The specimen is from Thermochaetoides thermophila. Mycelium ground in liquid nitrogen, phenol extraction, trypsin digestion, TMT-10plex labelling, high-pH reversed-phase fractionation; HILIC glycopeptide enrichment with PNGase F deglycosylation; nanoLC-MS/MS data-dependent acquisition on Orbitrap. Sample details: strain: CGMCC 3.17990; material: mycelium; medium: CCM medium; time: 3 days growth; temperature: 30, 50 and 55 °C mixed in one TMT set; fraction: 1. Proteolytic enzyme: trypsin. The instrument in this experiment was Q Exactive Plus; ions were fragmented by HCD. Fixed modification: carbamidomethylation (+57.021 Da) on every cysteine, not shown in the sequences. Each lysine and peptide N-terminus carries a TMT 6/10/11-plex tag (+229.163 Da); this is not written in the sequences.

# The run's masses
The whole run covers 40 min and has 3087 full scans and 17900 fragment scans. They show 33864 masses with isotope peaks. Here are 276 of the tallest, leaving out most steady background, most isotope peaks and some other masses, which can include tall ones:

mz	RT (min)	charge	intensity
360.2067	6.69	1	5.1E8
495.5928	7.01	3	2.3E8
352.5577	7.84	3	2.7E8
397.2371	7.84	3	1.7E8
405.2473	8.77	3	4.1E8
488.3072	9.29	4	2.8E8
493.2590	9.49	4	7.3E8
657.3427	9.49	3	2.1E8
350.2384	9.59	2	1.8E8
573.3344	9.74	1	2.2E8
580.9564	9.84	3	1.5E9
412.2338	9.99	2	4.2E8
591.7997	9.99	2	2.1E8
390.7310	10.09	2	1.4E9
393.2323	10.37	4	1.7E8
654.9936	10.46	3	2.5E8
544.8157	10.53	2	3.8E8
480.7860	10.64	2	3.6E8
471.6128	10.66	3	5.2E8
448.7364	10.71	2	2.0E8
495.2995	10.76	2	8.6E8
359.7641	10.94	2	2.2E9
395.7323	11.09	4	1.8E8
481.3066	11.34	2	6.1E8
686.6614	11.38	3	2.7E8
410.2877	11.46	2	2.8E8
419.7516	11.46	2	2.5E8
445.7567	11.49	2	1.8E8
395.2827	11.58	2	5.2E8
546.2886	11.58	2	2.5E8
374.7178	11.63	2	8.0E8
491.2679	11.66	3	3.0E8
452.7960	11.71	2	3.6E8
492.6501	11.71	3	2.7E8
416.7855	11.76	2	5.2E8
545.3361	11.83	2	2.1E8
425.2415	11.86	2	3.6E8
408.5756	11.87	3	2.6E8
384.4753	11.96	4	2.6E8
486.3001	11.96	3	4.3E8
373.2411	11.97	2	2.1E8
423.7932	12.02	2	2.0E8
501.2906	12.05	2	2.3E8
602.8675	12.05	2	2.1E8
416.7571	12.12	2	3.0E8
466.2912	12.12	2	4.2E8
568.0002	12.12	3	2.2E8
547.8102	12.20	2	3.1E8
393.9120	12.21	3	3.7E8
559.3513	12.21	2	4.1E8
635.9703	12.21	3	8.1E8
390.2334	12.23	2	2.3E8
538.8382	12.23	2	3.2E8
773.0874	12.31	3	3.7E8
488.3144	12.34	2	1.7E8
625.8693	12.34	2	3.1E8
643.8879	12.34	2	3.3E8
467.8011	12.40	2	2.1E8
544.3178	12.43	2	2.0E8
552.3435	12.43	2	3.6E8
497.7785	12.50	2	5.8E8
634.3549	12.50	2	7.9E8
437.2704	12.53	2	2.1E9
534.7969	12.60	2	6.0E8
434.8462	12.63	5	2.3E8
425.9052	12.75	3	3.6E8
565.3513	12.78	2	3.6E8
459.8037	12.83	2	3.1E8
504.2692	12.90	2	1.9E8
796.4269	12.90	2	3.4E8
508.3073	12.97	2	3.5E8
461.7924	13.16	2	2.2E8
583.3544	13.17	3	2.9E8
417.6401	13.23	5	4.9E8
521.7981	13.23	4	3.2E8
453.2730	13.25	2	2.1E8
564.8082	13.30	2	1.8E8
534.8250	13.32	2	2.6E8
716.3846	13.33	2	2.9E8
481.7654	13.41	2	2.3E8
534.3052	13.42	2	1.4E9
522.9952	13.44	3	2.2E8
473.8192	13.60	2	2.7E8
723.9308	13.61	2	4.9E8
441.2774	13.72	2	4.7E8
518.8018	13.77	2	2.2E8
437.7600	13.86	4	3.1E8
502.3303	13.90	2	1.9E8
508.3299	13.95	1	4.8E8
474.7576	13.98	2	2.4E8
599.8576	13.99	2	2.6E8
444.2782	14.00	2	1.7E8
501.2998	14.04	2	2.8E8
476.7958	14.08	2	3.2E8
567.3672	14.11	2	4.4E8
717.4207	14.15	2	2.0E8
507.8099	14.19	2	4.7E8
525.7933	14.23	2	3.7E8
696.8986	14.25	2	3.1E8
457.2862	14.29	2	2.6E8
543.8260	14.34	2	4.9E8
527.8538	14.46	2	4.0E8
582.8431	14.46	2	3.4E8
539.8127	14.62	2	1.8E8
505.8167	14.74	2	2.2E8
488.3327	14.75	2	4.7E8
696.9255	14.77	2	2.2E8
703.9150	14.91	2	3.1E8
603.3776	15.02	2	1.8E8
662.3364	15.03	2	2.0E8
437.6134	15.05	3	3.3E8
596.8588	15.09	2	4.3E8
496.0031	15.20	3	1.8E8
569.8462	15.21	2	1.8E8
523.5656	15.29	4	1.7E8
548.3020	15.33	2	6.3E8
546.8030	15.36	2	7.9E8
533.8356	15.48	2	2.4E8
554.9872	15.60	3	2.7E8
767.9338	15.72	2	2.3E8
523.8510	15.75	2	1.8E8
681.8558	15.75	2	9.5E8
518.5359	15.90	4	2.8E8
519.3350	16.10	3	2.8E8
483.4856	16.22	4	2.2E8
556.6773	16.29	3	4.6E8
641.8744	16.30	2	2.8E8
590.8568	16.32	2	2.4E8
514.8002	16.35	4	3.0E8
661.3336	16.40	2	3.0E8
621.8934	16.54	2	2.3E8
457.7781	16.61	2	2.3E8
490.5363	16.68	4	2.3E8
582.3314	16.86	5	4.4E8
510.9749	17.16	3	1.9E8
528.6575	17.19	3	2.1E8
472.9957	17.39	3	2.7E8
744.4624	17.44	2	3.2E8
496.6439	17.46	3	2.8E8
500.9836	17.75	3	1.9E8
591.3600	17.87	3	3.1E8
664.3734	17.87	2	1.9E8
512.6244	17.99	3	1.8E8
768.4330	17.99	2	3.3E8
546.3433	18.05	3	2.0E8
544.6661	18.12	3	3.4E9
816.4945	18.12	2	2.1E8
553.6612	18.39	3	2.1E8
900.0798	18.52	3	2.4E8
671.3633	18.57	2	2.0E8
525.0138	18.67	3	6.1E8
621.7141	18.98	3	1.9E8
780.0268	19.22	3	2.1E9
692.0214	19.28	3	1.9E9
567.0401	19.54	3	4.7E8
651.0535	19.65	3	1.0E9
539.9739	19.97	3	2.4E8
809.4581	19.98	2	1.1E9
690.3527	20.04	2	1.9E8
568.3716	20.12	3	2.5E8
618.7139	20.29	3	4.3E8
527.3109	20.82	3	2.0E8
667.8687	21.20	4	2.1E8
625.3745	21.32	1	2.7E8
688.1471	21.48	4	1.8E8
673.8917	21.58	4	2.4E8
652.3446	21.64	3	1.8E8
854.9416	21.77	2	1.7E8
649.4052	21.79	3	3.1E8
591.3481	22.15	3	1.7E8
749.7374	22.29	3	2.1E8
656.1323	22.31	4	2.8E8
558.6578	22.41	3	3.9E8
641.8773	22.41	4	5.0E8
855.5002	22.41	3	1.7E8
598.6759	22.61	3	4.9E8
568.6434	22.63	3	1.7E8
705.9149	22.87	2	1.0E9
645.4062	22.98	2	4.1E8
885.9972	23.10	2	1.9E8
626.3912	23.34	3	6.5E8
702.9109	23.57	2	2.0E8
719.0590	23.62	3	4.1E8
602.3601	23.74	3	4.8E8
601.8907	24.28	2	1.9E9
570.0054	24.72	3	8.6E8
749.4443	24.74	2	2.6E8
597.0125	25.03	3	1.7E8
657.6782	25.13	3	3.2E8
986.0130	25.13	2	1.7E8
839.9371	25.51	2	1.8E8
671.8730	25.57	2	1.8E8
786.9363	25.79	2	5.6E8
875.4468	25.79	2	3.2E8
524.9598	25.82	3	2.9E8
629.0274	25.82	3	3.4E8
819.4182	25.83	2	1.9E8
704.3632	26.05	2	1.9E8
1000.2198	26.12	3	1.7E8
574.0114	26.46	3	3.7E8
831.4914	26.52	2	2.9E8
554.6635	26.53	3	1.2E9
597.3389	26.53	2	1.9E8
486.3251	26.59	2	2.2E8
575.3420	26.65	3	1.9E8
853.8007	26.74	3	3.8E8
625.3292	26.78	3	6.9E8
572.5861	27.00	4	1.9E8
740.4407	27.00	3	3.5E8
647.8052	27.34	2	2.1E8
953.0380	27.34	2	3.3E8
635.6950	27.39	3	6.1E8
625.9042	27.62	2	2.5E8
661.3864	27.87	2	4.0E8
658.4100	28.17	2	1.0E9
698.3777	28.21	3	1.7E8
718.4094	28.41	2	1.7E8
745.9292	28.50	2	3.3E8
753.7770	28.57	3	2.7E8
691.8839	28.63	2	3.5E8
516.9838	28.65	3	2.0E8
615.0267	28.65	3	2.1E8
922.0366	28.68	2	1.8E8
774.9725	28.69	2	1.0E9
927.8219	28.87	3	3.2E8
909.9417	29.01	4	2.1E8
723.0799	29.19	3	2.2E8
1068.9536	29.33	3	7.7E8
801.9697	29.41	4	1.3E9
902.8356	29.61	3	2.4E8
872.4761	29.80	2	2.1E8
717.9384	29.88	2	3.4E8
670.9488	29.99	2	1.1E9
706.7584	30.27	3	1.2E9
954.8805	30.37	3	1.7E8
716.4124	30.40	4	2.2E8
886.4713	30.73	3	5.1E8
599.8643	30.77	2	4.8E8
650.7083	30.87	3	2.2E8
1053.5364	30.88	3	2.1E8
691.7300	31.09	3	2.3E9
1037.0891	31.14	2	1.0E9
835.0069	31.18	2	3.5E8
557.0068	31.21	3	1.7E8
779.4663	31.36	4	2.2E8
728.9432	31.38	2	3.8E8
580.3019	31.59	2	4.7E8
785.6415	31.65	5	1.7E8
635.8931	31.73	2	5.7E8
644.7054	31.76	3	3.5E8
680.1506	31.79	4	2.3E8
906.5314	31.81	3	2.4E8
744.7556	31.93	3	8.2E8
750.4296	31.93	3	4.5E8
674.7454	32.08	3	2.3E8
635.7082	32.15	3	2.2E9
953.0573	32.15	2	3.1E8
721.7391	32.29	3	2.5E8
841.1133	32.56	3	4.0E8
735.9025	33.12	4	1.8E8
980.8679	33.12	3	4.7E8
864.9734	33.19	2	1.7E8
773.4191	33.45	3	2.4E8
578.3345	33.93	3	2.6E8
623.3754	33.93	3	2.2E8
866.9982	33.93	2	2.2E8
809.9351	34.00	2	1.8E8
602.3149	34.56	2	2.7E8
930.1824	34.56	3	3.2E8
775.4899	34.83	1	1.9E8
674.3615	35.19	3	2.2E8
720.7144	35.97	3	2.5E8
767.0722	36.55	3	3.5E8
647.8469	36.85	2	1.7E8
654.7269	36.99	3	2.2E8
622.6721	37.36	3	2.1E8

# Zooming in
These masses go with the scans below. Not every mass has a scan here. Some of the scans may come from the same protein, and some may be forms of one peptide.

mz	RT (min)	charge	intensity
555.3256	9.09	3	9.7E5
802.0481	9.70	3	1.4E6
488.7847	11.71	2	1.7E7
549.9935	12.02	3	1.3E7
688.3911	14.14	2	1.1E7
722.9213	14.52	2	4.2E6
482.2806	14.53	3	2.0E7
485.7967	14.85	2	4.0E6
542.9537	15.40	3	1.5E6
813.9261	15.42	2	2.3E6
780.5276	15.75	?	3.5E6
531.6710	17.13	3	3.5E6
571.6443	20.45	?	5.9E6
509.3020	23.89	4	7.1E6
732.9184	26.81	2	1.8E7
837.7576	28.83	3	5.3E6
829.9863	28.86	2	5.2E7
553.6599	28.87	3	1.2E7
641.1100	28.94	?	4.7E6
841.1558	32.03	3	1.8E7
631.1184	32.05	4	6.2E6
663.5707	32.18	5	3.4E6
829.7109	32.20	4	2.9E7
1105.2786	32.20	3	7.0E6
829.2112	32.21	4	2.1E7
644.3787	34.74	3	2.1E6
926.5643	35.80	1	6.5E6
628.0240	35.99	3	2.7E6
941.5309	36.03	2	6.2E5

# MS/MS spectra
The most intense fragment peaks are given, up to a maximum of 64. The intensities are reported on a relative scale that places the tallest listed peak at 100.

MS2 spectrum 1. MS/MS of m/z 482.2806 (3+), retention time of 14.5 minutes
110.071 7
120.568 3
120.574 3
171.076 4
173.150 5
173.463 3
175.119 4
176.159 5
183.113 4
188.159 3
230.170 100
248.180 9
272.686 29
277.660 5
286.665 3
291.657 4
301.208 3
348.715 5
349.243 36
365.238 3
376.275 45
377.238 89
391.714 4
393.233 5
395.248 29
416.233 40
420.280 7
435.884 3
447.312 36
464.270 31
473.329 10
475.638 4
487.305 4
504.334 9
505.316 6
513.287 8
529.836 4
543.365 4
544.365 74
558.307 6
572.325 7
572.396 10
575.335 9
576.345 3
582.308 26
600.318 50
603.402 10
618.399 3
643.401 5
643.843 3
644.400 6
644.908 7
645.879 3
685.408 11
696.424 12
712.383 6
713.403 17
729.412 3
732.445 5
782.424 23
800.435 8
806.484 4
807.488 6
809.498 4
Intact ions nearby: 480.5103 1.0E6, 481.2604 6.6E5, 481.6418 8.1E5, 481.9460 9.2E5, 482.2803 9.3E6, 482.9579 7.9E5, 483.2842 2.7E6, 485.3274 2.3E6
Candidates, best first: {"ADPSLSTPAK": "highly likely, 90%"}
Assigned peaks: 230.170 (intact tag); 544.365 (y3+); 600.318 (b4+); 376.275 (y1+); 416.233 (b2+); 447.312 (y2+); 272.686 (y3++); 582.308 (b4-H2O+); 782.424 (b6-H2O+); 713.403 (b5+); 685.408 (a5+); 513.287 (b3+); 800.435 (b6+); 572.325 (a4+); 732.445 (y5+); 301.208 (b1+)

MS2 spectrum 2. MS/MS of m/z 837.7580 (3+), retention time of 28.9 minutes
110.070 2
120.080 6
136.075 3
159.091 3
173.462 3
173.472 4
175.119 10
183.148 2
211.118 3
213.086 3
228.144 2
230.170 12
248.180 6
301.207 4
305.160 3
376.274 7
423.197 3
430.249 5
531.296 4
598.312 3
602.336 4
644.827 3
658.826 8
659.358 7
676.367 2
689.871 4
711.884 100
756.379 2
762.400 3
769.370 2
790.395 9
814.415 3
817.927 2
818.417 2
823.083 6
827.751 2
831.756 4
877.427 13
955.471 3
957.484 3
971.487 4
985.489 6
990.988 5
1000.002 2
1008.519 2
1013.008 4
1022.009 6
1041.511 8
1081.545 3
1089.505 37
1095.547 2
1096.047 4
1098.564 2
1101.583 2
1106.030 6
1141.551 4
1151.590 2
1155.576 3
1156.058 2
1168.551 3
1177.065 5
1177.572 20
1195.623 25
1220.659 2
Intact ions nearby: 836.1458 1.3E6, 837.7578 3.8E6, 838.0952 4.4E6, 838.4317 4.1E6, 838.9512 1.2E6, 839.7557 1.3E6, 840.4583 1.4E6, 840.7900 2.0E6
Candidates, best first: {"AETAGMSPDARPITQWTFFR": "almost certain, 99%"}
Assigned peaks: 711.884 (y11++); 1089.505 (b9+); 1195.623 (y9+); 877.427 (b7+); 230.170 (intact tag); 175.119 (y1+); 790.395 (b6+); 1041.511 (y18++); 658.826 (b11++); 659.358 (b5+); 120.080 (immonium F); 1022.009 (b17++); 985.489 (y7+); 1106.030 (y19++); 430.249 (b2+); 990.988 (y17++); 831.756 (parent-H2O+++); 602.336 (b4+); 1013.008 (b17-H2O++); 531.296 (b3+); 1096.047 (b18++ isotope); 971.487 (b16++); 301.207 (b1+); 598.312 (y9++); 955.471 (y16++); 305.160 (y2-NH3+); 1081.545 (y8-NH3+); 159.091 (immonium W); 762.400 (a6+); 814.415 (b14++); 213.086 (internal PD); 756.379 (y5+); 228.144 (internal AR); 1095.547 (b18++); 1098.564 (y8+); 817.927 (y13++); 676.367 (y10++)

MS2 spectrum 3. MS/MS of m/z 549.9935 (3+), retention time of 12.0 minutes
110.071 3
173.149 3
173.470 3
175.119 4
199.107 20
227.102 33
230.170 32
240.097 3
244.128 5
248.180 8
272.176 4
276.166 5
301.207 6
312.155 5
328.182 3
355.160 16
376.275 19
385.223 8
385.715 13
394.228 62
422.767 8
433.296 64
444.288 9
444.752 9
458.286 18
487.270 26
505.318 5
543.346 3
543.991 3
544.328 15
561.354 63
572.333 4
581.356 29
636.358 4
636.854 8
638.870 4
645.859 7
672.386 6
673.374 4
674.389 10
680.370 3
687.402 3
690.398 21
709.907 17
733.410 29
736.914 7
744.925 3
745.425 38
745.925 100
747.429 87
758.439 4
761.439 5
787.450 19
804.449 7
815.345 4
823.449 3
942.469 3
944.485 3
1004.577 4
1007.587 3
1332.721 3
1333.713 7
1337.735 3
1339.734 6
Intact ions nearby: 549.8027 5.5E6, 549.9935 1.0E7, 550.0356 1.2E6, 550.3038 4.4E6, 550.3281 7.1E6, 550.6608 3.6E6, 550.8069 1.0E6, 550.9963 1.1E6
Candidates, best first: {"AADKAPMEK": "almost certain, 99%"}
Assigned peaks: 230.170 (intact tag); 733.410 (y4+); 581.356 (y6++); 487.270 (b3+); 376.275 (y1+); 458.286 (b5++); 544.328 (internal ADK); 674.389 (y8++); 636.854 (b8++); 422.767 (b4++); 804.449 (y5+); 301.207 (b1+); 505.318 (y2+); 572.333 (b7++); 638.870 (y7++); 636.358 (y3+); 543.991 (parent-H2O+++)

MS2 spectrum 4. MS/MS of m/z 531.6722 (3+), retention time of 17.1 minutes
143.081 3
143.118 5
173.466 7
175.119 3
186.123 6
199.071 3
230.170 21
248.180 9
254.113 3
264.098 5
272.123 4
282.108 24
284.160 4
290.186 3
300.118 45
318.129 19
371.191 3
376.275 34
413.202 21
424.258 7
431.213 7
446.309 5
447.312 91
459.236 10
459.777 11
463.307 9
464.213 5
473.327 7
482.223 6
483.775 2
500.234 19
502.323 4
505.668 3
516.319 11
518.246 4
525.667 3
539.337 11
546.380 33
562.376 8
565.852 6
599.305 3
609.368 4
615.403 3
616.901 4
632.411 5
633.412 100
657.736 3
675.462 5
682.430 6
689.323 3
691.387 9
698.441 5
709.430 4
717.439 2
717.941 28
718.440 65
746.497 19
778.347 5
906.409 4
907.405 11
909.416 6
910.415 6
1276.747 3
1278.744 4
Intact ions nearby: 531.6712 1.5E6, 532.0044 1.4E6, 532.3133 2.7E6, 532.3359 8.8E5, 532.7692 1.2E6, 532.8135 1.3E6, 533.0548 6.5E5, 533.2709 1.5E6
Candidates, best first: {"MKEALVSK": "almost certain, 99%"}
Assigned peaks: 376.275 (y1+); 230.170 (intact tag); 746.497 (y5+); 459.777 (b4++); 516.319 (b5++); 463.307 (y2+); 562.376 (y3+); 424.258 (b3++); 565.852 (b6++); 675.462 (y4+); 616.901 (y7++); 609.368 (b7++); 525.667 (parent-H2O+++)

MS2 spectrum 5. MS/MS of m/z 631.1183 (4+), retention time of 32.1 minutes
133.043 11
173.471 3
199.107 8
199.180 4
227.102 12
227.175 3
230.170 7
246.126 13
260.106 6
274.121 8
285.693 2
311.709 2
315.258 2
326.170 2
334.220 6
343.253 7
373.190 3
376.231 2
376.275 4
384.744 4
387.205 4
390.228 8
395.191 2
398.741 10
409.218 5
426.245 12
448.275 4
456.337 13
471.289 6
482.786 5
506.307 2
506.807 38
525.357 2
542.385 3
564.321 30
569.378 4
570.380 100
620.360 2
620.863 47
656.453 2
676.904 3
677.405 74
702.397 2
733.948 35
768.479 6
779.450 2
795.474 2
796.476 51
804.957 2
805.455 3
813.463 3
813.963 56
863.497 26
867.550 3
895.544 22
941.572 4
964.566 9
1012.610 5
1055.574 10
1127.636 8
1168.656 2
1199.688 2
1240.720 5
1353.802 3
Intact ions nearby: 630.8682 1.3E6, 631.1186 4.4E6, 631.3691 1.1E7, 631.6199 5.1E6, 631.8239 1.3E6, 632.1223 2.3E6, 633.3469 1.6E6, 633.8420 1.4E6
Candidates, best first: {"ILNPEVCILLDAGTKPGPR": "almost certain, 99%"}
Assigned peaks: 570.380 (b3+); 677.405 (y11++); 813.963 (y13++); 796.476 (b5+); 620.863 (y10++); 506.807 (y8++); 733.948 (y12++); 564.321 (y9++); 863.497 (y14++); 895.544 (b6+); 246.126 (internal CI-CO); 456.337 (b2+); 426.245 (y4+); 227.102 (internal PE); 133.043 (immonium C(cam)); 1055.574 (b7+); 274.121 (internal CI); 1127.636 (y9+); 199.107 (internal PE-CO); 343.253 (b1+); 230.170 (intact tag); 471.289 (y7++); 260.106 (internal VC); 768.479 (a5+); 1012.610 (y8+); 1240.720 (y10+); 409.218 (y4-NH3+); 941.572 (y7+); 387.205 (internal CIL); 199.180 (internal IL-CO); 1353.802 (y11+); 373.190 (internal VCI); 805.455 (y13-NH3++); 867.550 (a6+); 542.385 (a3+); 227.175 (internal IL); 804.957 (y13-H2O++); 315.258 (a1+); 1168.656 (b8+); 779.450 (b5-NH3+); 326.170 (internal PEV)

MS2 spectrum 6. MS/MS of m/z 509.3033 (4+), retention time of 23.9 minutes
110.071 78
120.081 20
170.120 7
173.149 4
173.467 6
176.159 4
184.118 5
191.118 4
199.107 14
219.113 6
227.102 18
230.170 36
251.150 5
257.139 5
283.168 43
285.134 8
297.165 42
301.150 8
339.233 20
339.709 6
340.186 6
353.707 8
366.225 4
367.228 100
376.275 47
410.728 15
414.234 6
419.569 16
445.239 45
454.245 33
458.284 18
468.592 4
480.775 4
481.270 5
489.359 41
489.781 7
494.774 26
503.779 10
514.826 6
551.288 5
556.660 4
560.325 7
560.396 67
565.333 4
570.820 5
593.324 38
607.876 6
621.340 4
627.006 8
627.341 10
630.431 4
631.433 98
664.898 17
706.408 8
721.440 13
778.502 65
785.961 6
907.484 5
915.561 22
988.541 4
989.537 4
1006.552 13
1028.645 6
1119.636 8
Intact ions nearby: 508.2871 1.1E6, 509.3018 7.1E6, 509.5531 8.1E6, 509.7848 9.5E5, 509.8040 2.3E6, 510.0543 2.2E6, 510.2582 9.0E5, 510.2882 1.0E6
Candidates, best first: {"HPEINSVIHFAALK": "almost certain, 99%"}
Assigned peaks: 367.228 (b1+); 631.433 (y4+); 110.071 (immonium H); 560.396 (y3+); 778.502 (y5+); 376.275 (y1+); 445.239 (b6-H2O++); 297.165 (b3++); 489.359 (y2+); 593.324 (b3+); 230.170 (intact tag); 454.245 (b6++); 494.774 (b7-H2O++); 915.561 (y6+); 120.081 (immonium F); 339.233 (a1+); 458.284 (y6++); 227.102 (internal PE); 664.898 (y10++); 419.569 (b9+++); 410.728 (b5++); 199.107 (internal PE-CO); 721.440 (y11++); 1006.552 (b7+); 503.779 (b7++); 353.707 (b4++); 1119.636 (b8+); 301.150 (internal NSV); 285.134 (internal HF); 706.408 (b4+); 560.325 (b8++); 1028.645 (y7+); 607.876 (y9++); 219.113 (internal FA); 414.234 (internal INSV); 340.186 (internal PEI); 785.961 (y12++); 514.826 (y7++); 251.150 (internal IH); 257.139 (internal HF-CO); 907.484 (b6+); 184.118 (b1++); 468.592 (b10+++); 191.118 (internal FA-CO); 556.660 (y13+++); 565.333 (a3+); 989.537 (b7-H2O+ isotope); 988.541 (b7-H2O+)

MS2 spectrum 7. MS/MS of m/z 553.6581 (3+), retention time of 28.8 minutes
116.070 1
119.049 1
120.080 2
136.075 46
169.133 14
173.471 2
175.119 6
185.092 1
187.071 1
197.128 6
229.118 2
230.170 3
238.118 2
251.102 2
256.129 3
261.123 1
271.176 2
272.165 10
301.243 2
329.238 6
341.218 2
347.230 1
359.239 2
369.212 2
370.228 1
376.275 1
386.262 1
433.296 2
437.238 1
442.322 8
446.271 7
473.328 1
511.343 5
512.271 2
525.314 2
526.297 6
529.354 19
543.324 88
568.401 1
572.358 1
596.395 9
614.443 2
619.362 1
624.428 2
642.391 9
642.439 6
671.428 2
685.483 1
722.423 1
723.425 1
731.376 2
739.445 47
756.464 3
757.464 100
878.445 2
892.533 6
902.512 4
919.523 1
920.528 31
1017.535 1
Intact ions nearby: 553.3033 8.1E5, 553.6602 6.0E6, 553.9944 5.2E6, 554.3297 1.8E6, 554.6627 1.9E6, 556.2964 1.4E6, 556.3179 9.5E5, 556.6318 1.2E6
Candidates, best first: {"VLSIDYPVPSAIR": "almost certain, 99%"}
Assigned peaks: 757.464 (b5+); 543.324 (y5+); 739.445 (y7+); 136.075 (immonium Y); 920.528 (b6+); 529.354 (b3+); 169.133 (internal PV-CO); 272.165 (y5++); 642.391 (y6+); 442.322 (b2+); 446.271 (y4+); 329.238 (b1+); 526.297 (y5-NH3+); 892.533 (a6+); 175.119 (y1+); 642.439 (b4+); 197.128 (internal PV); 511.343 (b3-H2O+); 902.512 (y8+); 256.129 (internal PSA); 230.170 (intact tag); 624.428 (b4-H2O+); 301.243 (a1+); 525.314 (y5-H2O+); 369.212 (internal PSAI); 359.239 (y3+); 238.118 (internal PSA-H2O); 614.443 (a4+); 229.118 (internal ID); 271.176 (y2-NH3+); 185.092 (internal PS); 1017.535 (y9+); 722.423 (y7-NH3+); 370.228 (y7++); 261.123 (internal YP)

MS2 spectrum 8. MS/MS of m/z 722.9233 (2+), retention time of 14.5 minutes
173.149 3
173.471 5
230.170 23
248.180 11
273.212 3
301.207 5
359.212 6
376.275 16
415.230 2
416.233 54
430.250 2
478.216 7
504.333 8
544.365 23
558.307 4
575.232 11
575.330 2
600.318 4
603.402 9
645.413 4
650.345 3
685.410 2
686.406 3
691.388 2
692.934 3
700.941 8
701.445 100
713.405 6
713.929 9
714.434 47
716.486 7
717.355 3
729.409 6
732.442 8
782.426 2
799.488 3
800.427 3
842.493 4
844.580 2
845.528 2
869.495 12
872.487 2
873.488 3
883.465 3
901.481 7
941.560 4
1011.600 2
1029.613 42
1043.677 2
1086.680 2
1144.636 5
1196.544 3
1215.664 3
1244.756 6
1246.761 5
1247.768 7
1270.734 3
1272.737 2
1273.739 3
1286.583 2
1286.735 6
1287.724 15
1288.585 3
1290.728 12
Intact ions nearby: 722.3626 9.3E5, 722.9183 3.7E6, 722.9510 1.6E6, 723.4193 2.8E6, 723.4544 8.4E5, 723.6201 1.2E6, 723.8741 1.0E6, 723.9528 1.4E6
Same neutral mass as scan 1, in a different charge state and at about the same time. Shared peaks include scan 1's b1+, b2+, b4+, b5+, b6+, y1+, y3+ and y5+.
Candidates, best first: {"ADPSLSTPAK": "almost certain, 99%"}
Assigned peaks: 416.233 (b2+); 714.434 (y5-H2O+); 1029.613 (y8+); 230.170 (intact tag); 544.365 (y3+); 376.275 (y1+); 732.442 (y5+); 901.481 (b7+); 713.405 (b5+); 301.207 (b1+); 1144.636 (y9+); 645.413 (y4+); 600.318 (b4+); 800.427 (b6+); 873.488 (a7+); 273.212 (a1+); 883.465 (b7-H2O+); 685.410 (a5+); 782.426 (b6-H2O+); 1011.600 (y8-H2O+); 845.528 (y6+)

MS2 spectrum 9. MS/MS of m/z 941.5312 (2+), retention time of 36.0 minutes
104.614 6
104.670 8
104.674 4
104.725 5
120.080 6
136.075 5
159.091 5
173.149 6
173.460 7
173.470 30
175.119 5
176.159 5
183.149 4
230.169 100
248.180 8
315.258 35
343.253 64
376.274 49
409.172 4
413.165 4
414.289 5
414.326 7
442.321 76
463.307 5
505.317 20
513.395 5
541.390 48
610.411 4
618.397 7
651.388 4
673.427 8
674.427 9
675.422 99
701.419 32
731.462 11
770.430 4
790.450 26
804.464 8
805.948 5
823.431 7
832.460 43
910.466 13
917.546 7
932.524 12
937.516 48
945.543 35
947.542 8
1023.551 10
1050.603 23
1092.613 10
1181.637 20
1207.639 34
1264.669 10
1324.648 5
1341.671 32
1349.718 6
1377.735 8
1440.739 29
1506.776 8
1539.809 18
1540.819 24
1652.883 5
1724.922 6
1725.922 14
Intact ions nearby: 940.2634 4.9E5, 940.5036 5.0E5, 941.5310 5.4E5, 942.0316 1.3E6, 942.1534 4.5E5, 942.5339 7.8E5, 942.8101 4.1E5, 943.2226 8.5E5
Candidates, best first: {"IVVCMIFDGLEK": "almost certain, 99%"}
Assigned peaks: 230.169 (intact tag); 675.422 (y4+); 442.321 (b2+); 343.253 (b1+); 376.274 (y1+); 541.390 (b3+); 937.516 (y6+); 832.460 (b5+); 945.543 (b6+); 315.258 (a1+); 1207.639 (b8+); 701.419 (b4+); 1341.671 (y9+); 1440.739 (y10+); 790.450 (y5+); 1540.819 (y11+ isotope); 1050.603 (y7+); 505.317 (y2+); 1181.637 (y8+); 1539.809 (y11+); 932.524 (parent-H2O++); 1264.669 (b9+); 1092.613 (b7+); 1377.735 (b10+); 804.464 (a5+); 1506.776 (b11+); 673.427 (a4+); 414.326 (a2+); 618.397 (y3+); 917.546 (a6+); 120.080 (immonium F); 513.395 (a3+); 1324.648 (y9-NH3+)

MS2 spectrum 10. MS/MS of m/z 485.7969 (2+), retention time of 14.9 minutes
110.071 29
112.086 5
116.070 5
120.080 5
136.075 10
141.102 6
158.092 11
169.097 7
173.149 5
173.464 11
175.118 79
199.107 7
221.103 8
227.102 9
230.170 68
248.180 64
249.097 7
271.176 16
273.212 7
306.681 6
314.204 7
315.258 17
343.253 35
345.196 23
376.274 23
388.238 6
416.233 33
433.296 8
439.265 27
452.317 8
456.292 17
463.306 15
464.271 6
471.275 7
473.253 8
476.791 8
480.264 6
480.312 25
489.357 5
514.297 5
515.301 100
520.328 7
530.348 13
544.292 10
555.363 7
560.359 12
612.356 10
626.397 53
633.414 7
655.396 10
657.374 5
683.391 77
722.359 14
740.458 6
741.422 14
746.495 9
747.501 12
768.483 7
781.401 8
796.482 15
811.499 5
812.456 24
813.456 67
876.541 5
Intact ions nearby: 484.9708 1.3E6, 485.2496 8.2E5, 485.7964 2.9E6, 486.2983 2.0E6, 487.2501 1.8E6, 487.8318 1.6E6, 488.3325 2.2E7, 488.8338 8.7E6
Candidates, best first: {"DAVPALR": "almost certain, 99%"}
Assigned peaks: 515.301 (b3+); 175.118 (y1+); 683.391 (b5+); 230.170 (intact tag); 626.397 (y6+); 416.233 (b2+); 439.265 (y4-NH3+); 345.196 (b1+); 456.292 (y4+); 271.176 (y2-NH3+); 796.482 (b6+); 158.092 (y1-NH3+); 612.356 (b4+); 655.396 (a5+); 476.791 (parent-H2O++); 555.363 (y5+); 768.483 (a6+); 169.097 (internal PA); 388.238 (a2+); 141.102 (internal PA-CO); 112.086 (immonium R-NH3)

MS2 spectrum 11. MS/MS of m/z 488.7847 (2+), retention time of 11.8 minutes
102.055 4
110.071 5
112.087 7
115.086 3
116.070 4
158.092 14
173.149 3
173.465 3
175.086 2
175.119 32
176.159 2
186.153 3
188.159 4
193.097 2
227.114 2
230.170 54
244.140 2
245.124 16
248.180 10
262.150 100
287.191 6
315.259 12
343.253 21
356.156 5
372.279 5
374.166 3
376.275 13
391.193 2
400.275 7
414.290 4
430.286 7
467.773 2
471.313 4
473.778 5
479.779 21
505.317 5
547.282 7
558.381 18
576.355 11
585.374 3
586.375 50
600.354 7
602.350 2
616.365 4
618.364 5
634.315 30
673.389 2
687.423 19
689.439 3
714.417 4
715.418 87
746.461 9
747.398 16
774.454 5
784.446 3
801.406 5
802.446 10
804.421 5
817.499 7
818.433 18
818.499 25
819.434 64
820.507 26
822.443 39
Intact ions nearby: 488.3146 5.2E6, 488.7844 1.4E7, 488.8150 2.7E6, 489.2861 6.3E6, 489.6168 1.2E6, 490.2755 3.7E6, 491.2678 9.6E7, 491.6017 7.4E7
Candidates, best first: {"LSGVESR": "about even, 55%", "anything else": "about even, 45%"}
Assigned peaks: 262.150 (y2+); 715.418 (b5+); 230.170 (intact tag); 586.375 (b4+); 175.119 (y1+); 634.315 (y6+); 479.779 (parent-H2O++); 343.253 (b1+); 687.423 (a5+); 558.381 (a4+); 245.124 (y2-NH3+); 158.092 (y1-NH3+); 315.259 (a1+); 802.446 (b6+); 430.286 (b2+); 112.087 (immonium R-NH3); 547.282 (y5+); 774.454 (a6+); 102.055 (immonium E); 374.166 (y3-NH3+); 784.446 (b6-H2O+); 244.140 (y2-H2O+); 391.193 (y3+)

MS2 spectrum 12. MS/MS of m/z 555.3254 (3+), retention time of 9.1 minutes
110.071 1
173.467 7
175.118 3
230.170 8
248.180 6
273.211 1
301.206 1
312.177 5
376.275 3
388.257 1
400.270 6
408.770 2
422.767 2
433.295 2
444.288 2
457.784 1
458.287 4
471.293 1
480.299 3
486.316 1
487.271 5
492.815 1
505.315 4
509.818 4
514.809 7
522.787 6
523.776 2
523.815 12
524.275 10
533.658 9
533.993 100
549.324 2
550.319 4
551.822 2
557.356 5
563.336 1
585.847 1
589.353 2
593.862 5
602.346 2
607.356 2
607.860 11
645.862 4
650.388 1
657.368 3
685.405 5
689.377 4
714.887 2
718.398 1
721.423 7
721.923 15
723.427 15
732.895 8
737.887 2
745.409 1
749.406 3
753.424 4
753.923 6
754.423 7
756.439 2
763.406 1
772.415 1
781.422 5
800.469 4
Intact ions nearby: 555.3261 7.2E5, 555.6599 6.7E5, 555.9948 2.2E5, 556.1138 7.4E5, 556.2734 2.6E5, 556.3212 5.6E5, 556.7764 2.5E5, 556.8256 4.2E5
Against scan 3, this peptide measures about 16.00 Da heavier. Recurring here: that scan's b1+, b3+, b4++, b5++, y1+ and y2+. Moved by the same mass, divided by the ion's charge: scan 3's y4+ to 749.406, y6++ to 589.353.
Candidates, best first: {"AADKAPM[+15.9949]EK": "highly likely, 90%"}
Assigned peaks: 533.993 (parent-CH4SO+++); 230.170 (intact tag); 685.405 (y4-CH4SO+); 557.356 (y6-CH4SO++); 487.271 (b3+); 458.287 (b5++); 505.315 (y2+); 749.406 (y4+); 376.275 (y1+); 422.767 (b4++); 756.439 (y5-CH4SO+); 589.353 (y6++); 549.324 (parent-H2O+++); 273.211 (a1+); 301.206 (b1+)

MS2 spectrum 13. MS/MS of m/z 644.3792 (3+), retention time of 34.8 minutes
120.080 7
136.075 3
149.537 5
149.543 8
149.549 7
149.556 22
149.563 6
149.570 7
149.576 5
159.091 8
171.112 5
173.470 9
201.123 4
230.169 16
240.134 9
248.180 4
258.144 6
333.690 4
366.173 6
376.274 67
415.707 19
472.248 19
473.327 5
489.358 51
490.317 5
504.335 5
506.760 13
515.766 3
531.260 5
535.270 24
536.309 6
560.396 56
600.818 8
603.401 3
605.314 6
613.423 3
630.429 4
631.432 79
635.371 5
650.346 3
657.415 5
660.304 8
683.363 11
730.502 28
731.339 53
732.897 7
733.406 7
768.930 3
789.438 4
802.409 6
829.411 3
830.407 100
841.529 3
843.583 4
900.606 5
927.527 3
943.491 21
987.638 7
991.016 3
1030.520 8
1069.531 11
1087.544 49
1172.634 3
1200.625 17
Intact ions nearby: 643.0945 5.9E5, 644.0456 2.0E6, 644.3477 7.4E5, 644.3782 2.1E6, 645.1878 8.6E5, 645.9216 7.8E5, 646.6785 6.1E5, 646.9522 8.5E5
Candidates, best first: {"EGDEAVISGLVAALK selected as M+1": "almost certain, 99%"}
Assigned peaks: 830.407 (b6+); 631.432 (y4+); 376.274 (y1+); 560.396 (y3+); 731.339 (b5+); 489.358 (y2+); 1087.544 (b9+); 730.502 (y5+); 943.491 (b7+); 1200.625 (b10+); 230.169 (intact tag); 1069.531 (b9-H2O+); 240.134 (internal ISG-H2O); 660.304 (b4+); 1030.520 (b8+); 987.638 (y8+); 802.409 (a6+); 258.144 (internal ISG); 171.112 (internal AV); 531.260 (b3+); 900.606 (y7+); 843.583 (y6+); 201.123 (internal IS); 613.423 (y4-H2O+); 1172.634 (a10+)

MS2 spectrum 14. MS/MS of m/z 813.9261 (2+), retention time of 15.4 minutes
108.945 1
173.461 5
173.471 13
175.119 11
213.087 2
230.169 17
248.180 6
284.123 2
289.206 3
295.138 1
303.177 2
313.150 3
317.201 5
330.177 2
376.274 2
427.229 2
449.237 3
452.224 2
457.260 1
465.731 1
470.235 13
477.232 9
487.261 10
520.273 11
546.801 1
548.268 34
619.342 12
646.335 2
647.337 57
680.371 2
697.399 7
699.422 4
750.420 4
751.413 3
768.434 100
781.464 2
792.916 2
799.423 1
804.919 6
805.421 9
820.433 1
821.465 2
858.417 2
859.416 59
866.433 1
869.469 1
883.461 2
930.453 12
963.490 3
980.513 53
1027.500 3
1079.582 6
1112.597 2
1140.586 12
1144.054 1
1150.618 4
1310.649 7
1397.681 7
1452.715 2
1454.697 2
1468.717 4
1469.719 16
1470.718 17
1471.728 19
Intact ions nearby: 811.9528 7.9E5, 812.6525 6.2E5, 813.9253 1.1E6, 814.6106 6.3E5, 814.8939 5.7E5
Candidates, best first: {"SCAVPDAPLPSQR": "almost certain, 99%"}
Assigned peaks: 768.434 (y7+); 859.416 (b6+); 647.337 (b4+); 980.513 (y9+); 548.268 (b3+); 230.169 (intact tag); 470.235 (y4-NH3+); 930.453 (b7+); 619.342 (a4+); 1140.586 (b9+); 175.119 (y1+); 520.273 (a3+); 487.261 (y4+); 805.421 (parent-H2O++ isotope); 477.232 (b2+); 697.399 (y6+); 1310.649 (y12+); 804.919 (parent-H2O++); 1079.582 (y10+); 317.201 (b1+); 1150.618 (y11+); 750.420 (y7-H2O+); 449.237 (a2+); 289.206 (a1+); 1027.500 (b8+); 313.150 (internal PSQ); 963.490 (y9-NH3+); 751.413 (y7-NH3+); 284.123 (internal PDA); 680.371 (y6-NH3+); 1112.597 (a9+); 883.461 (y8+); 303.177 (y2+); 213.087 (internal PD); 866.433 (y8-NH3+); 295.138 (internal PSQ-H2O)

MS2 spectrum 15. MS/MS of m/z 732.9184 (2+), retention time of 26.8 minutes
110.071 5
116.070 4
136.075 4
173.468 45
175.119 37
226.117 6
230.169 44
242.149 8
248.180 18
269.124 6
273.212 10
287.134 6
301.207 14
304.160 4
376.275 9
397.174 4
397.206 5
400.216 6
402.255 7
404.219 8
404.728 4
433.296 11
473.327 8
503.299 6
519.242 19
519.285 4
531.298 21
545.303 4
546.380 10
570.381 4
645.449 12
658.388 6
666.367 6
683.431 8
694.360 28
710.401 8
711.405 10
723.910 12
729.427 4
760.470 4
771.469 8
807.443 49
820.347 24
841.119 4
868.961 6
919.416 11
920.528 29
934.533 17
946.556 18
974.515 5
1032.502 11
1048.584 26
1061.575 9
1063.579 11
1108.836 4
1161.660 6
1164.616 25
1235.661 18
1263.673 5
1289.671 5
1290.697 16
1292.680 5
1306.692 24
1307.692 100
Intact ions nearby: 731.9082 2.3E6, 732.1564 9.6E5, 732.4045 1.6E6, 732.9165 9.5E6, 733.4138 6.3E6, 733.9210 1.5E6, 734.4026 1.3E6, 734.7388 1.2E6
Candidates, best first: {"ATEYILQLER": "almost certain, 99%"}
Assigned peaks: 807.443 (b5+); 230.169 (intact tag); 175.119 (y1+); 920.528 (b6+); 694.360 (b4+); 1048.584 (b7+); 1164.616 (y9+); 531.298 (b3+); 934.533 (y7+); 301.207 (b1+); 723.910 (parent-H2O++); 1063.579 (y8+); 273.212 (a1+); 771.469 (y6+); 242.149 (internal LQ); 402.255 (b2+); 1161.660 (b8+); 503.299 (a3+); 400.216 (y3-NH3+); 287.134 (y2-NH3+); 666.367 (a4+); 658.388 (y5+); 545.303 (y4+); 136.075 (immonium Y); 304.160 (y2+)

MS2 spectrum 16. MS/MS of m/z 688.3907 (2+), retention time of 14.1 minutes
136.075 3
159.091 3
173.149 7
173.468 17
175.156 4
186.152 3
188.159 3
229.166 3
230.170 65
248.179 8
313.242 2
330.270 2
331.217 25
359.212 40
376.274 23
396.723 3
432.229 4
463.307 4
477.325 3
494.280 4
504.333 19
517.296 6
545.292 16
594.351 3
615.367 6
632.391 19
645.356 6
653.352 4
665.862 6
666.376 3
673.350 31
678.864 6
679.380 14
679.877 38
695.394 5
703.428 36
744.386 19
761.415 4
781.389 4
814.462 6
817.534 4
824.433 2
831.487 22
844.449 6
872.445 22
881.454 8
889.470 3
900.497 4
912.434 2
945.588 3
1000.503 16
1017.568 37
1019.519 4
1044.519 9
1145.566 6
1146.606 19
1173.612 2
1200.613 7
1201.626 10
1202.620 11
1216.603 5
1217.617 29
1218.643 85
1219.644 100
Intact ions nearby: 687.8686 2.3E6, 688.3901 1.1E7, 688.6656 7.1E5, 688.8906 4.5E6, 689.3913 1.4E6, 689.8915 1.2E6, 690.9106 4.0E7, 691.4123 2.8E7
Candidates, best first: {"EWQAQQK": "almost certain, 99%"}
Assigned peaks: 230.170 (intact tag); 359.212 (b1+); 679.877 (parent-NH3++); 1017.568 (y6+); 703.428 (y4+); 673.350 (b3+); 331.217 (a1+); 376.274 (y1+); 872.445 (b5+); 831.487 (y5+); 744.386 (b4+); 504.333 (y2+); 632.391 (y3+); 545.292 (b2+); 1000.503 (b6+); 679.380 (parent-H2O++); 814.462 (y5-NH3+); 615.367 (y3-NH3+); 844.449 (a5+); 517.296 (a2+); 645.356 (a3+); 159.091 (immonium W)
Likely also present: TYGETMSK (2+), giving 463.307 (y2+); 494.280 (b2+); 594.351 (y3+); 695.394 (y4+); 781.389 (b5+); 824.433 (y5+); 881.454 (y6+); 912.434 (b6+); 1044.519 (y7+)

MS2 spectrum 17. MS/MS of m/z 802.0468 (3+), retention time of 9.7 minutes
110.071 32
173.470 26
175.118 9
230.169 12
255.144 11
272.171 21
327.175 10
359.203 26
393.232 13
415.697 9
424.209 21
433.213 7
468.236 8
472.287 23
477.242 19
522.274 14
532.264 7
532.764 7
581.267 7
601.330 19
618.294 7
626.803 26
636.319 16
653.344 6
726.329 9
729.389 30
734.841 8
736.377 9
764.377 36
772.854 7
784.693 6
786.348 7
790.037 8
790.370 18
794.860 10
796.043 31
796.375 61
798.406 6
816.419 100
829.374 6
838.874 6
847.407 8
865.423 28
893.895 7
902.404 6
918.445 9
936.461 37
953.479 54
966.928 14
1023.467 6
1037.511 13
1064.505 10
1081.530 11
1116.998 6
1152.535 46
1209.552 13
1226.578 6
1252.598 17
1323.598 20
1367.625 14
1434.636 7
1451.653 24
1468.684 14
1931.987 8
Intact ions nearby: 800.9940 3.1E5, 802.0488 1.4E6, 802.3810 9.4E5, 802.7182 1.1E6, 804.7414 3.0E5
Candidates, best first: {"YENQTATDGNQHSQELSPR": "almost certain, 99%"}
Assigned peaks: 816.419 (y7+); 796.375 (parent-NH3+++); 953.479 (y8+); 1152.535 (b8+); 936.461 (b6+); 764.377 (b4+); 110.071 (immonium H); 796.043 (parent-H2O+++); 729.389 (y6+); 865.423 (b5+); 626.803 (y11++); 359.203 (y3+); 1451.653 (b11+); 472.287 (y4+); 272.171 (y2+); 1323.598 (b10+); 477.242 (y8++); 601.330 (y5+); 1252.598 (y11+); 636.319 (b3+); 522.274 (b2+); 1367.625 (y12+); 1468.684 (y13+); 966.928 (b15++); 1037.511 (b7+); 393.232 (b1+); 1209.552 (b9+); 230.169 (intact tag); 255.144 (y2-NH3+); 1081.530 (y9+); 794.860 (b12++); 1064.505 (y9-NH3+); 175.118 (y1+); 736.377 (a4+); 726.329 (y13-NH3++); 918.445 (b6-H2O+); 734.841 (y13++); 468.236 (y8-H2O++); 847.407 (b5-H2O+); 532.764 (y9-NH3++); 1434.636 (b11-NH3+); 532.264 (y9-H2O++); 893.895 (b14-NH3++); 618.294 (y11-NH3++); 786.348 (b12-NH3++); 829.374 (b13-H2O++); 902.404 (b14++); 1023.467 (b16++); 798.406 (y7-H2O+)

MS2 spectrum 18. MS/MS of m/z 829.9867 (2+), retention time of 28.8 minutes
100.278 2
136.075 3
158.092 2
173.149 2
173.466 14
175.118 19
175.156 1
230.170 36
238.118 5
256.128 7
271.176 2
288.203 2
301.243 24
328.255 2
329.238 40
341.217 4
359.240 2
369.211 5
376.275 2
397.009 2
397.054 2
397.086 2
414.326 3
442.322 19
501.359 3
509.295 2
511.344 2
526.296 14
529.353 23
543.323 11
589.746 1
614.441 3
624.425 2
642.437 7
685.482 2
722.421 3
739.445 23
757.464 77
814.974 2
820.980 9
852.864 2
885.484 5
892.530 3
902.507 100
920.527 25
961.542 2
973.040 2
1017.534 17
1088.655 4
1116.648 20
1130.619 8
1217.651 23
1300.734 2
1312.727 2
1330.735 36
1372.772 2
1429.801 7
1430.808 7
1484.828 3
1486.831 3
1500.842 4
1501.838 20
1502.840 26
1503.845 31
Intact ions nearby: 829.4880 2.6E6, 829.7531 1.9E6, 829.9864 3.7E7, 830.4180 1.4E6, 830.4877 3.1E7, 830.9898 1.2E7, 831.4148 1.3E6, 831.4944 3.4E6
Same neutral mass as scan 7, in a different charge state and at about the same time. The peaks in common include scan 7's b5+, b6+, y1+, y3+, y5+, y7+, y8+ and y9+.
Candidates, best first: {"VLSIDYPVPSAIR": "almost certain, 99%"}
Assigned peaks: 902.507 (y8+); 757.464 (b5+); 329.238 (b1+); 1330.735 (y12+); 230.170 (intact tag); 920.527 (b6+); 301.243 (a1+); 529.353 (b3+); 739.445 (y7+); 1217.651 (y11+); 1116.648 (b8+); 442.322 (b2+); 175.118 (y1+); 1017.534 (y9+); 526.296 (y5-NH3+); 543.323 (y5+); 820.980 (parent-H2O++); 1130.619 (y10+); 642.437 (b4+); 256.128 (internal PSA); 369.211 (internal PSAI); 238.118 (internal PSA-H2O); 885.484 (y8-NH3+); 1088.655 (a8+); 136.075 (immonium Y); 722.421 (y7-NH3+); 501.359 (a3+); 892.530 (a6+); 614.441 (a4+); 414.326 (a2+); 271.176 (y2-NH3+); 359.240 (y3+); 624.425 (b4-H2O+); 511.344 (b3-H2O+); 288.203 (y2+); 1312.727 (y12-H2O+); 1300.734 (b10+); 158.092 (y1-NH3+)

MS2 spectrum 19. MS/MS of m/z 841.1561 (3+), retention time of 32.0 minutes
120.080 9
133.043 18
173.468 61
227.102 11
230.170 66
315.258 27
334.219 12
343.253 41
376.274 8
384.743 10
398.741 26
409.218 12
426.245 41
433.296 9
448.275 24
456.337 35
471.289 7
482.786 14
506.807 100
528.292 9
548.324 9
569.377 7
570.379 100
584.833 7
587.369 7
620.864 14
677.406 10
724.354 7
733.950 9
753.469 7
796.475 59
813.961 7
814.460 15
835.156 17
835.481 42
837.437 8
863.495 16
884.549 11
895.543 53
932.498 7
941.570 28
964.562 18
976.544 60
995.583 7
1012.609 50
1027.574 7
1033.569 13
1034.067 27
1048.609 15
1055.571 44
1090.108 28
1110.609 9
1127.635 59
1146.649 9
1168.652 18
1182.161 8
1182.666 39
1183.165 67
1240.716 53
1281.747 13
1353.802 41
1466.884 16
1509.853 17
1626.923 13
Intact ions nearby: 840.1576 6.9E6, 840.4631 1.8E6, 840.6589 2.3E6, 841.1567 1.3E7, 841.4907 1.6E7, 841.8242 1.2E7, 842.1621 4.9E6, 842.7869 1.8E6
Same neutral mass as scan 5, at another charge and at about the same time. Shared peaks include that scan's y9+, y10+, y10++, y11+, y11++, y12++, y13++ and y14++.
Candidates, best first: {"ILNPEVCILLDAGTKPGPR": "almost certain, 99%"}
Assigned peaks: 570.379 (b3+); 506.807 (y8++); 230.170 (intact tag); 976.544 (y16++); 1127.635 (y9+); 796.475 (b5+); 1240.716 (y10+); 895.543 (b6+); 1012.609 (y8+); 1055.571 (b7+); 835.481 (parent-NH3+++); 343.253 (b1+); 426.245 (y4+); 1353.802 (y11+); 456.337 (b2+); 941.570 (y7+); 1090.108 (y18++); 1034.067 (y17++ isotope); 315.258 (a1+); 133.043 (immonium C(cam)); 1168.652 (b8+); 835.156 (parent-H2O+++); 1509.853 (b11+); 863.495 (y14++); 1466.884 (y12+); 1048.609 (b15++); 620.864 (y10++); 1626.923 (y13+); 1033.569 (y17++); 1281.747 (b9+); 409.218 (y4-NH3+); 884.549 (y6+); 227.102 (internal PE); 677.406 (y11++); 733.950 (y12++); 1110.609 (y9-NH3+); 995.583 (y8-NH3+); 813.961 (y13++); 1027.574 (a7+); 587.369 (internal AGTK); 471.289 (y7++)

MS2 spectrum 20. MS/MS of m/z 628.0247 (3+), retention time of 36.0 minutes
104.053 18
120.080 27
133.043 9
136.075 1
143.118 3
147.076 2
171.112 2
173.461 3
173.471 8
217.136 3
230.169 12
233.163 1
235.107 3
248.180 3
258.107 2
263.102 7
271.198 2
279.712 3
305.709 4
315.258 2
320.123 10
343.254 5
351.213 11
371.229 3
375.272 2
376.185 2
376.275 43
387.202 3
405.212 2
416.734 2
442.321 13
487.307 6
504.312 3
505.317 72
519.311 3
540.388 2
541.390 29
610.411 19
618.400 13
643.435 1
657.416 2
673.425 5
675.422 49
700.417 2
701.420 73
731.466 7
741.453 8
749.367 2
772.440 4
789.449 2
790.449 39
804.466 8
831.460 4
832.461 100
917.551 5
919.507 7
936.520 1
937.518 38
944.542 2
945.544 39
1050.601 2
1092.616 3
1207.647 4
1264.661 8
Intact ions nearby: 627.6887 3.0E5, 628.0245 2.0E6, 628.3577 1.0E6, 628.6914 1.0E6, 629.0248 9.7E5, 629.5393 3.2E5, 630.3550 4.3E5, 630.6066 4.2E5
The same neutral mass as scan 9, at another charge and at about the same time. Recurring here: scan 9's b9+, y1+, y2+, y3+, y4+, y5+, y6+ and y7+.
Candidates, best first: {"IVVCMIFDGLEK": "almost certain, 99%"}
Assigned peaks: 832.461 (b5+); 701.420 (b4+); 505.317 (y2+); 675.422 (y4+); 376.275 (y1+); 790.449 (y5+); 945.544 (b6+); 937.518 (y6+); 541.390 (b3+); 120.080 (immonium F); 104.053 (immonium M); 618.400 (y3+); 442.321 (b2+); 230.169 (intact tag); 320.123 (internal FDG); 133.043 (immonium C(cam)); 1264.661 (b9+); 804.466 (a5+); 919.507 (y6-H2O+); 263.102 (internal FD); 487.307 (y2-H2O+); 343.254 (b1+); 673.425 (a4+); 917.551 (a6+); 772.440 (y5-H2O+); 1207.647 (b8+); 143.118 (internal GL-CO); 235.107 (internal FD-CO); 1092.616 (b7+); 1050.601 (y7+); 171.112 (internal GL); 376.185 (internal IFD); 657.416 (y4-H2O+); 315.258 (a1+)

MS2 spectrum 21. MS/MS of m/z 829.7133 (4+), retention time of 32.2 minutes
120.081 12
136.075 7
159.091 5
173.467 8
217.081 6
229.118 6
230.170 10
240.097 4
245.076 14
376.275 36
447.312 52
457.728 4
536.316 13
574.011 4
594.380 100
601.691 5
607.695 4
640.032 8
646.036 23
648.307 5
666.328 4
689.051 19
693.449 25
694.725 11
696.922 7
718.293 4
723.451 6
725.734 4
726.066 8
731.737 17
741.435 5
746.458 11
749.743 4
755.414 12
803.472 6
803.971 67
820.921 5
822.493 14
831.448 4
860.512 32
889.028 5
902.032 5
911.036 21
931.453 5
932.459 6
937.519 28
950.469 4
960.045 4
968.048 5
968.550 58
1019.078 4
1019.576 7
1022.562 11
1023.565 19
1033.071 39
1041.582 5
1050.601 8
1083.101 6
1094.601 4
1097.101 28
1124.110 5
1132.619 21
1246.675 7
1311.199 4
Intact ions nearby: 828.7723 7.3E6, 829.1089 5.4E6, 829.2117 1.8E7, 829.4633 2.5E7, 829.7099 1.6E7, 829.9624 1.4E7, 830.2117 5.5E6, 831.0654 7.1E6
Candidates, best first: {"KRPLFYEVDITDEQALDEVFAK selected as M+2": "almost certain, 99%"}
Assigned peaks: 594.380 (y3+); 803.971 (b9++); 968.550 (b12++); 447.312 (y2+); 1033.071 (b13++); 376.275 (y1+); 860.512 (b10++); 937.519 (y6+); 1097.101 (b14++); 693.449 (y4+); 646.036 (b12+++); 911.036 (b11++); 1132.619 (b15++); 689.051 (b13+++); 731.737 (b14+++); 245.076 (internal DE); 822.493 (y5+); 536.316 (b9+++); 120.081 (immonium F); 755.414 (b15+++); 746.458 (b8++); 230.170 (intact tag); 1050.601 (y7+); 136.075 (immonium Y); 696.922 (b7++); 1246.675 (b17++); 217.081 (internal TD); 229.118 (internal EV); 1124.110 (b15-NH3++); 902.032 (b11-H2O++); 574.011 (b10+++); 1311.199 (b18++); 831.448 (b17+++); 960.045 (b12-NH3++); 607.695 (b11+++)

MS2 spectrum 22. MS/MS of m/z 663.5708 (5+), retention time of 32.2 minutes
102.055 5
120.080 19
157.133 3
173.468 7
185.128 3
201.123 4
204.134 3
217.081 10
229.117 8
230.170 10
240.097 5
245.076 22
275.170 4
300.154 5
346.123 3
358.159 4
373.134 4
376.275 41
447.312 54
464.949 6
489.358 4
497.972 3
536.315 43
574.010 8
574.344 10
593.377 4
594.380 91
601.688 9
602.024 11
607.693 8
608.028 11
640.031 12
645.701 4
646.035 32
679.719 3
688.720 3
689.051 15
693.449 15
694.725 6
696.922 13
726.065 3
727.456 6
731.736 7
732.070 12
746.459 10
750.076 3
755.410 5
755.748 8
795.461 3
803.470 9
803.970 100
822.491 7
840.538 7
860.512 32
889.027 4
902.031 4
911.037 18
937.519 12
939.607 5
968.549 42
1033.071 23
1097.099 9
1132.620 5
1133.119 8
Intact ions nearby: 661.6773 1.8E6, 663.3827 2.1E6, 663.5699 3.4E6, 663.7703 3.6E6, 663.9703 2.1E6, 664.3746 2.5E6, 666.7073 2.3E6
Candidates, best first: {"KRPLFYEVDITDEQALDEVFAK": "almost certain, 99%"}
Assigned peaks: 803.970 (b9++); 594.380 (y3+); 447.312 (y2+); 536.315 (b9+++); 968.549 (b12++); 376.275 (y1+); 646.035 (b12+++); 860.512 (b10++); 1033.071 (b13++); 245.076 (internal DE); 120.080 (immonium F); 911.037 (b11++); 689.051 (b13+++); 693.449 (y4+); 696.922 (b7++); 937.519 (y6+); 732.070 (b14+++ isotope); 608.028 (b11+++ isotope); 574.344 (b10+++ isotope); 746.459 (b8++); 217.081 (internal TD); 230.170 (intact tag); 1097.099 (b14++); 1133.119 (b15++ isotope); 229.117 (internal EV); 607.693 (b11+++); 574.010 (b10+++); 755.748 (b15+++ isotope); 731.736 (b14+++); 822.491 (y5+); 464.949 (b7+++); 102.055 (immonium E); 755.410 (b15+++); 1132.620 (b15++); 300.154 (internal ALD); 201.123 (internal EV-CO); 902.031 (b11-H2O++); 358.159 (internal LDE); 373.134 (internal DEQ); 346.123 (internal TDE); 157.133 (internal AL-CO); 185.128 (internal AL); 497.972 (b8+++); 795.461 (b9-NH3++)

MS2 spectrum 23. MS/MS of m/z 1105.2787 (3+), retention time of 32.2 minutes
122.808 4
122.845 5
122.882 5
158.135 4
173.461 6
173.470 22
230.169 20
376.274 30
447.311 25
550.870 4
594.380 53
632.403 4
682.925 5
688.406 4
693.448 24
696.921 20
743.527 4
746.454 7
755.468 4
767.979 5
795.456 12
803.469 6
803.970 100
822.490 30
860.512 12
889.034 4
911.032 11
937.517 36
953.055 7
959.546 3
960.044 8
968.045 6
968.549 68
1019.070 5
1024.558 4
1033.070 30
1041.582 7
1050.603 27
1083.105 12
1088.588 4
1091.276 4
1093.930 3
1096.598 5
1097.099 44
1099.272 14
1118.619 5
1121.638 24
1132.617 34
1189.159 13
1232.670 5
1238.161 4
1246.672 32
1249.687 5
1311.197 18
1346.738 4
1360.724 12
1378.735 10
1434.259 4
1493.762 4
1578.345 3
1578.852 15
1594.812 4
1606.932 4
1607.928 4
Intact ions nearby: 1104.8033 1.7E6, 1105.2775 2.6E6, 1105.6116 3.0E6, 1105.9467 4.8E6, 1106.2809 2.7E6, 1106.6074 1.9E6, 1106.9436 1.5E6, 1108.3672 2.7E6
The same neutral mass as scan 22, in a different charge state and at about the same time. Shared peaks include scan 22's b14++, b15++, y1+, y2+, y3+, y4+, y5+ and y6+.
Candidates, best first: {"KRPLFYEVDITDEQALDEVFAK": "almost certain, 99%"}
Assigned peaks: 803.970 (b9++); 968.549 (b12++); 594.380 (y3+); 1097.099 (b14++); 937.517 (y6+); 1132.617 (b15++); 1246.672 (b17++); 1033.070 (b13++); 376.274 (y1+); 822.490 (y5+); 1050.603 (y7+); 447.311 (y2+); 1121.638 (y8+); 693.448 (y4+); 230.169 (intact tag); 696.921 (b7++); 1311.197 (b18++); 1099.272 (parent-H2O+++); 1189.159 (b16++); 795.456 (b9-NH3++); 860.512 (b10++); 1360.724 (b19++); 911.032 (b11++); 1378.735 (y10+); 960.044 (b12-NH3++); 746.454 (b8++); 1249.687 (y9+); 1232.670 (y9-NH3+); 1493.762 (y11+); 1607.928 (b9+ isotope); 632.403 (b6++); 1088.588 (b14-NH3++); 1594.812 (y12+); 1434.259 (b20++); 688.406 (b7-NH3++); 550.870 (b5++); 1024.558 (b13-NH3++); 1606.932 (b9+); 743.527 (b2+); 1238.161 (b17-NH3++); 959.546 (b12-H2O++)

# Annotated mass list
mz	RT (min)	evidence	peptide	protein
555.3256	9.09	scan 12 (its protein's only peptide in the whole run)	AADKAPM[+15.9949]EK	Dolichyl-diphosphooligosaccharide--protein glycosyltransferase subunit 4 (G0RY69) (rests on one peptide)
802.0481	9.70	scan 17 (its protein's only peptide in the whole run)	YENQTATDGNQHSQELSPR	Filamentation protein (G0S5Q9) (rests on one peptide)
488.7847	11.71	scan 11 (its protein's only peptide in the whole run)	LSGVESR (uncertain)	FAR1 domain-containing protein (G0SFM8), if the peptide is right (rests on one peptide)
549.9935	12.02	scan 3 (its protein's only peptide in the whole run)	AADKAPMEK	Dolichyl-diphosphooligosaccharide--protein glycosyltransferase subunit 4 (G0RY69) (rests on one peptide)
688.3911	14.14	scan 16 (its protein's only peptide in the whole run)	EWQAQQK	Modin (G0S8B5) (rests on one peptide)
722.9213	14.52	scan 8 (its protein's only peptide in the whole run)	ADPSLSTPAK	L-amino-acid oxidase-like protein (G0S3F6) (rests on one peptide)
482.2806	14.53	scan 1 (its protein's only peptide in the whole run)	ADPSLSTPAK	L-amino-acid oxidase-like protein (G0S3F6) (rests on one peptide)
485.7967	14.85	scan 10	DAVPALR	BHLH domain-containing protein (G0S0U6)
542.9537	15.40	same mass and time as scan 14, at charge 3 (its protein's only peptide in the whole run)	SCAVPDAPLPSQR	SET domain-containing protein (G0SDR2) (rests on one peptide)
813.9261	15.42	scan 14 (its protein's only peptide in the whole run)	SCAVPDAPLPSQR	SET domain-containing protein (G0SDR2) (rests on one peptide)
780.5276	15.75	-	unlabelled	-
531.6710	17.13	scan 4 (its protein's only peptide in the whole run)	MKEALVSK	Enoyl reductase (ER) domain-containing protein (G0S2N2) (rests on one peptide)
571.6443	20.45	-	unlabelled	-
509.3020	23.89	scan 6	HPEINSVIHFAALK	UDP-glucose 4-epimerase (G0S804)
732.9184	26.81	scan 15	ATEYILQLER	BHLH domain-containing protein (G0S0U6)
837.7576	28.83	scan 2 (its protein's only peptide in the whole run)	AETAGMSPDARPITQWTFFR	Uncharacterized protein (G0S1W9) (rests on one peptide)
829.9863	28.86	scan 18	VLSIDYPVPSAIR	Chitin synthase (G0SDG1)
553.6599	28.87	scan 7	VLSIDYPVPSAIR	Chitin synthase (G0SDG1)
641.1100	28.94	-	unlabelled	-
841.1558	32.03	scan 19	ILNPEVCILLDAGTKPGPR	Chitin synthase (G0SDG1)
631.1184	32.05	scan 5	ILNPEVCILLDAGTKPGPR	Chitin synthase (G0SDG1)
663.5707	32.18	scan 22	KRPLFYEVDITDEQALDEVFAK	UDP-glucose 4-epimerase (G0S804)
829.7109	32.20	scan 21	KRPLFYEVDITDEQALDEVFAK selected as M+2	UDP-glucose 4-epimerase (G0S804)
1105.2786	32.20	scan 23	KRPLFYEVDITDEQALDEVFAK	UDP-glucose 4-epimerase (G0S804)
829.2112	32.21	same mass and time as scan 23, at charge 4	KRPLFYEVDITDEQALDEVFAK	UDP-glucose 4-epimerase (G0S804)
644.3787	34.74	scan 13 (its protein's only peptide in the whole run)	EGDEAVISGLVAALK selected as M+1	Enoyl reductase (ER) domain-containing protein (G0S2N2) (rests on one peptide)
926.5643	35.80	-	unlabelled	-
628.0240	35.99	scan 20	IVVCMIFDGLEK	Chitin synthase (G0SDG1)
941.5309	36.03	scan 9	IVVCMIFDGLEK	Chitin synthase (G0SDG1)

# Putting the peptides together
- Scans 4 and 13: 2 peptides of Enoyl reductase (ER) domain-containing protein (CTHT_0017840, G0S2N2, Chaetomium thermophilum). These scans cover residues 1-8 and 193-207 of its 345 residues.
- Scans 5, 7, 9, 18, 19 and 20: 3 peptides of Chitin synthase (CTHT_0051660, G0SDG1, Chaetomium thermophilum). These scans cover residues 141-153, 251-262 and 351-369 of its 904 residues.
- Scans 6, 21, 22 and 23: 2 peptides of UDP-glucose 4-epimerase (CTHT_0037640, G0S804, Chaetomium thermophilum). These scans cover residues 55-90 of its 375 residues.
- Scans 10 and 15: 2 peptides of BHLH domain-containing protein (CTHT_0011280, G0S0U6, Chaetomium thermophilum). These scans cover residues 260-266 and 317-326 of its 394 residues.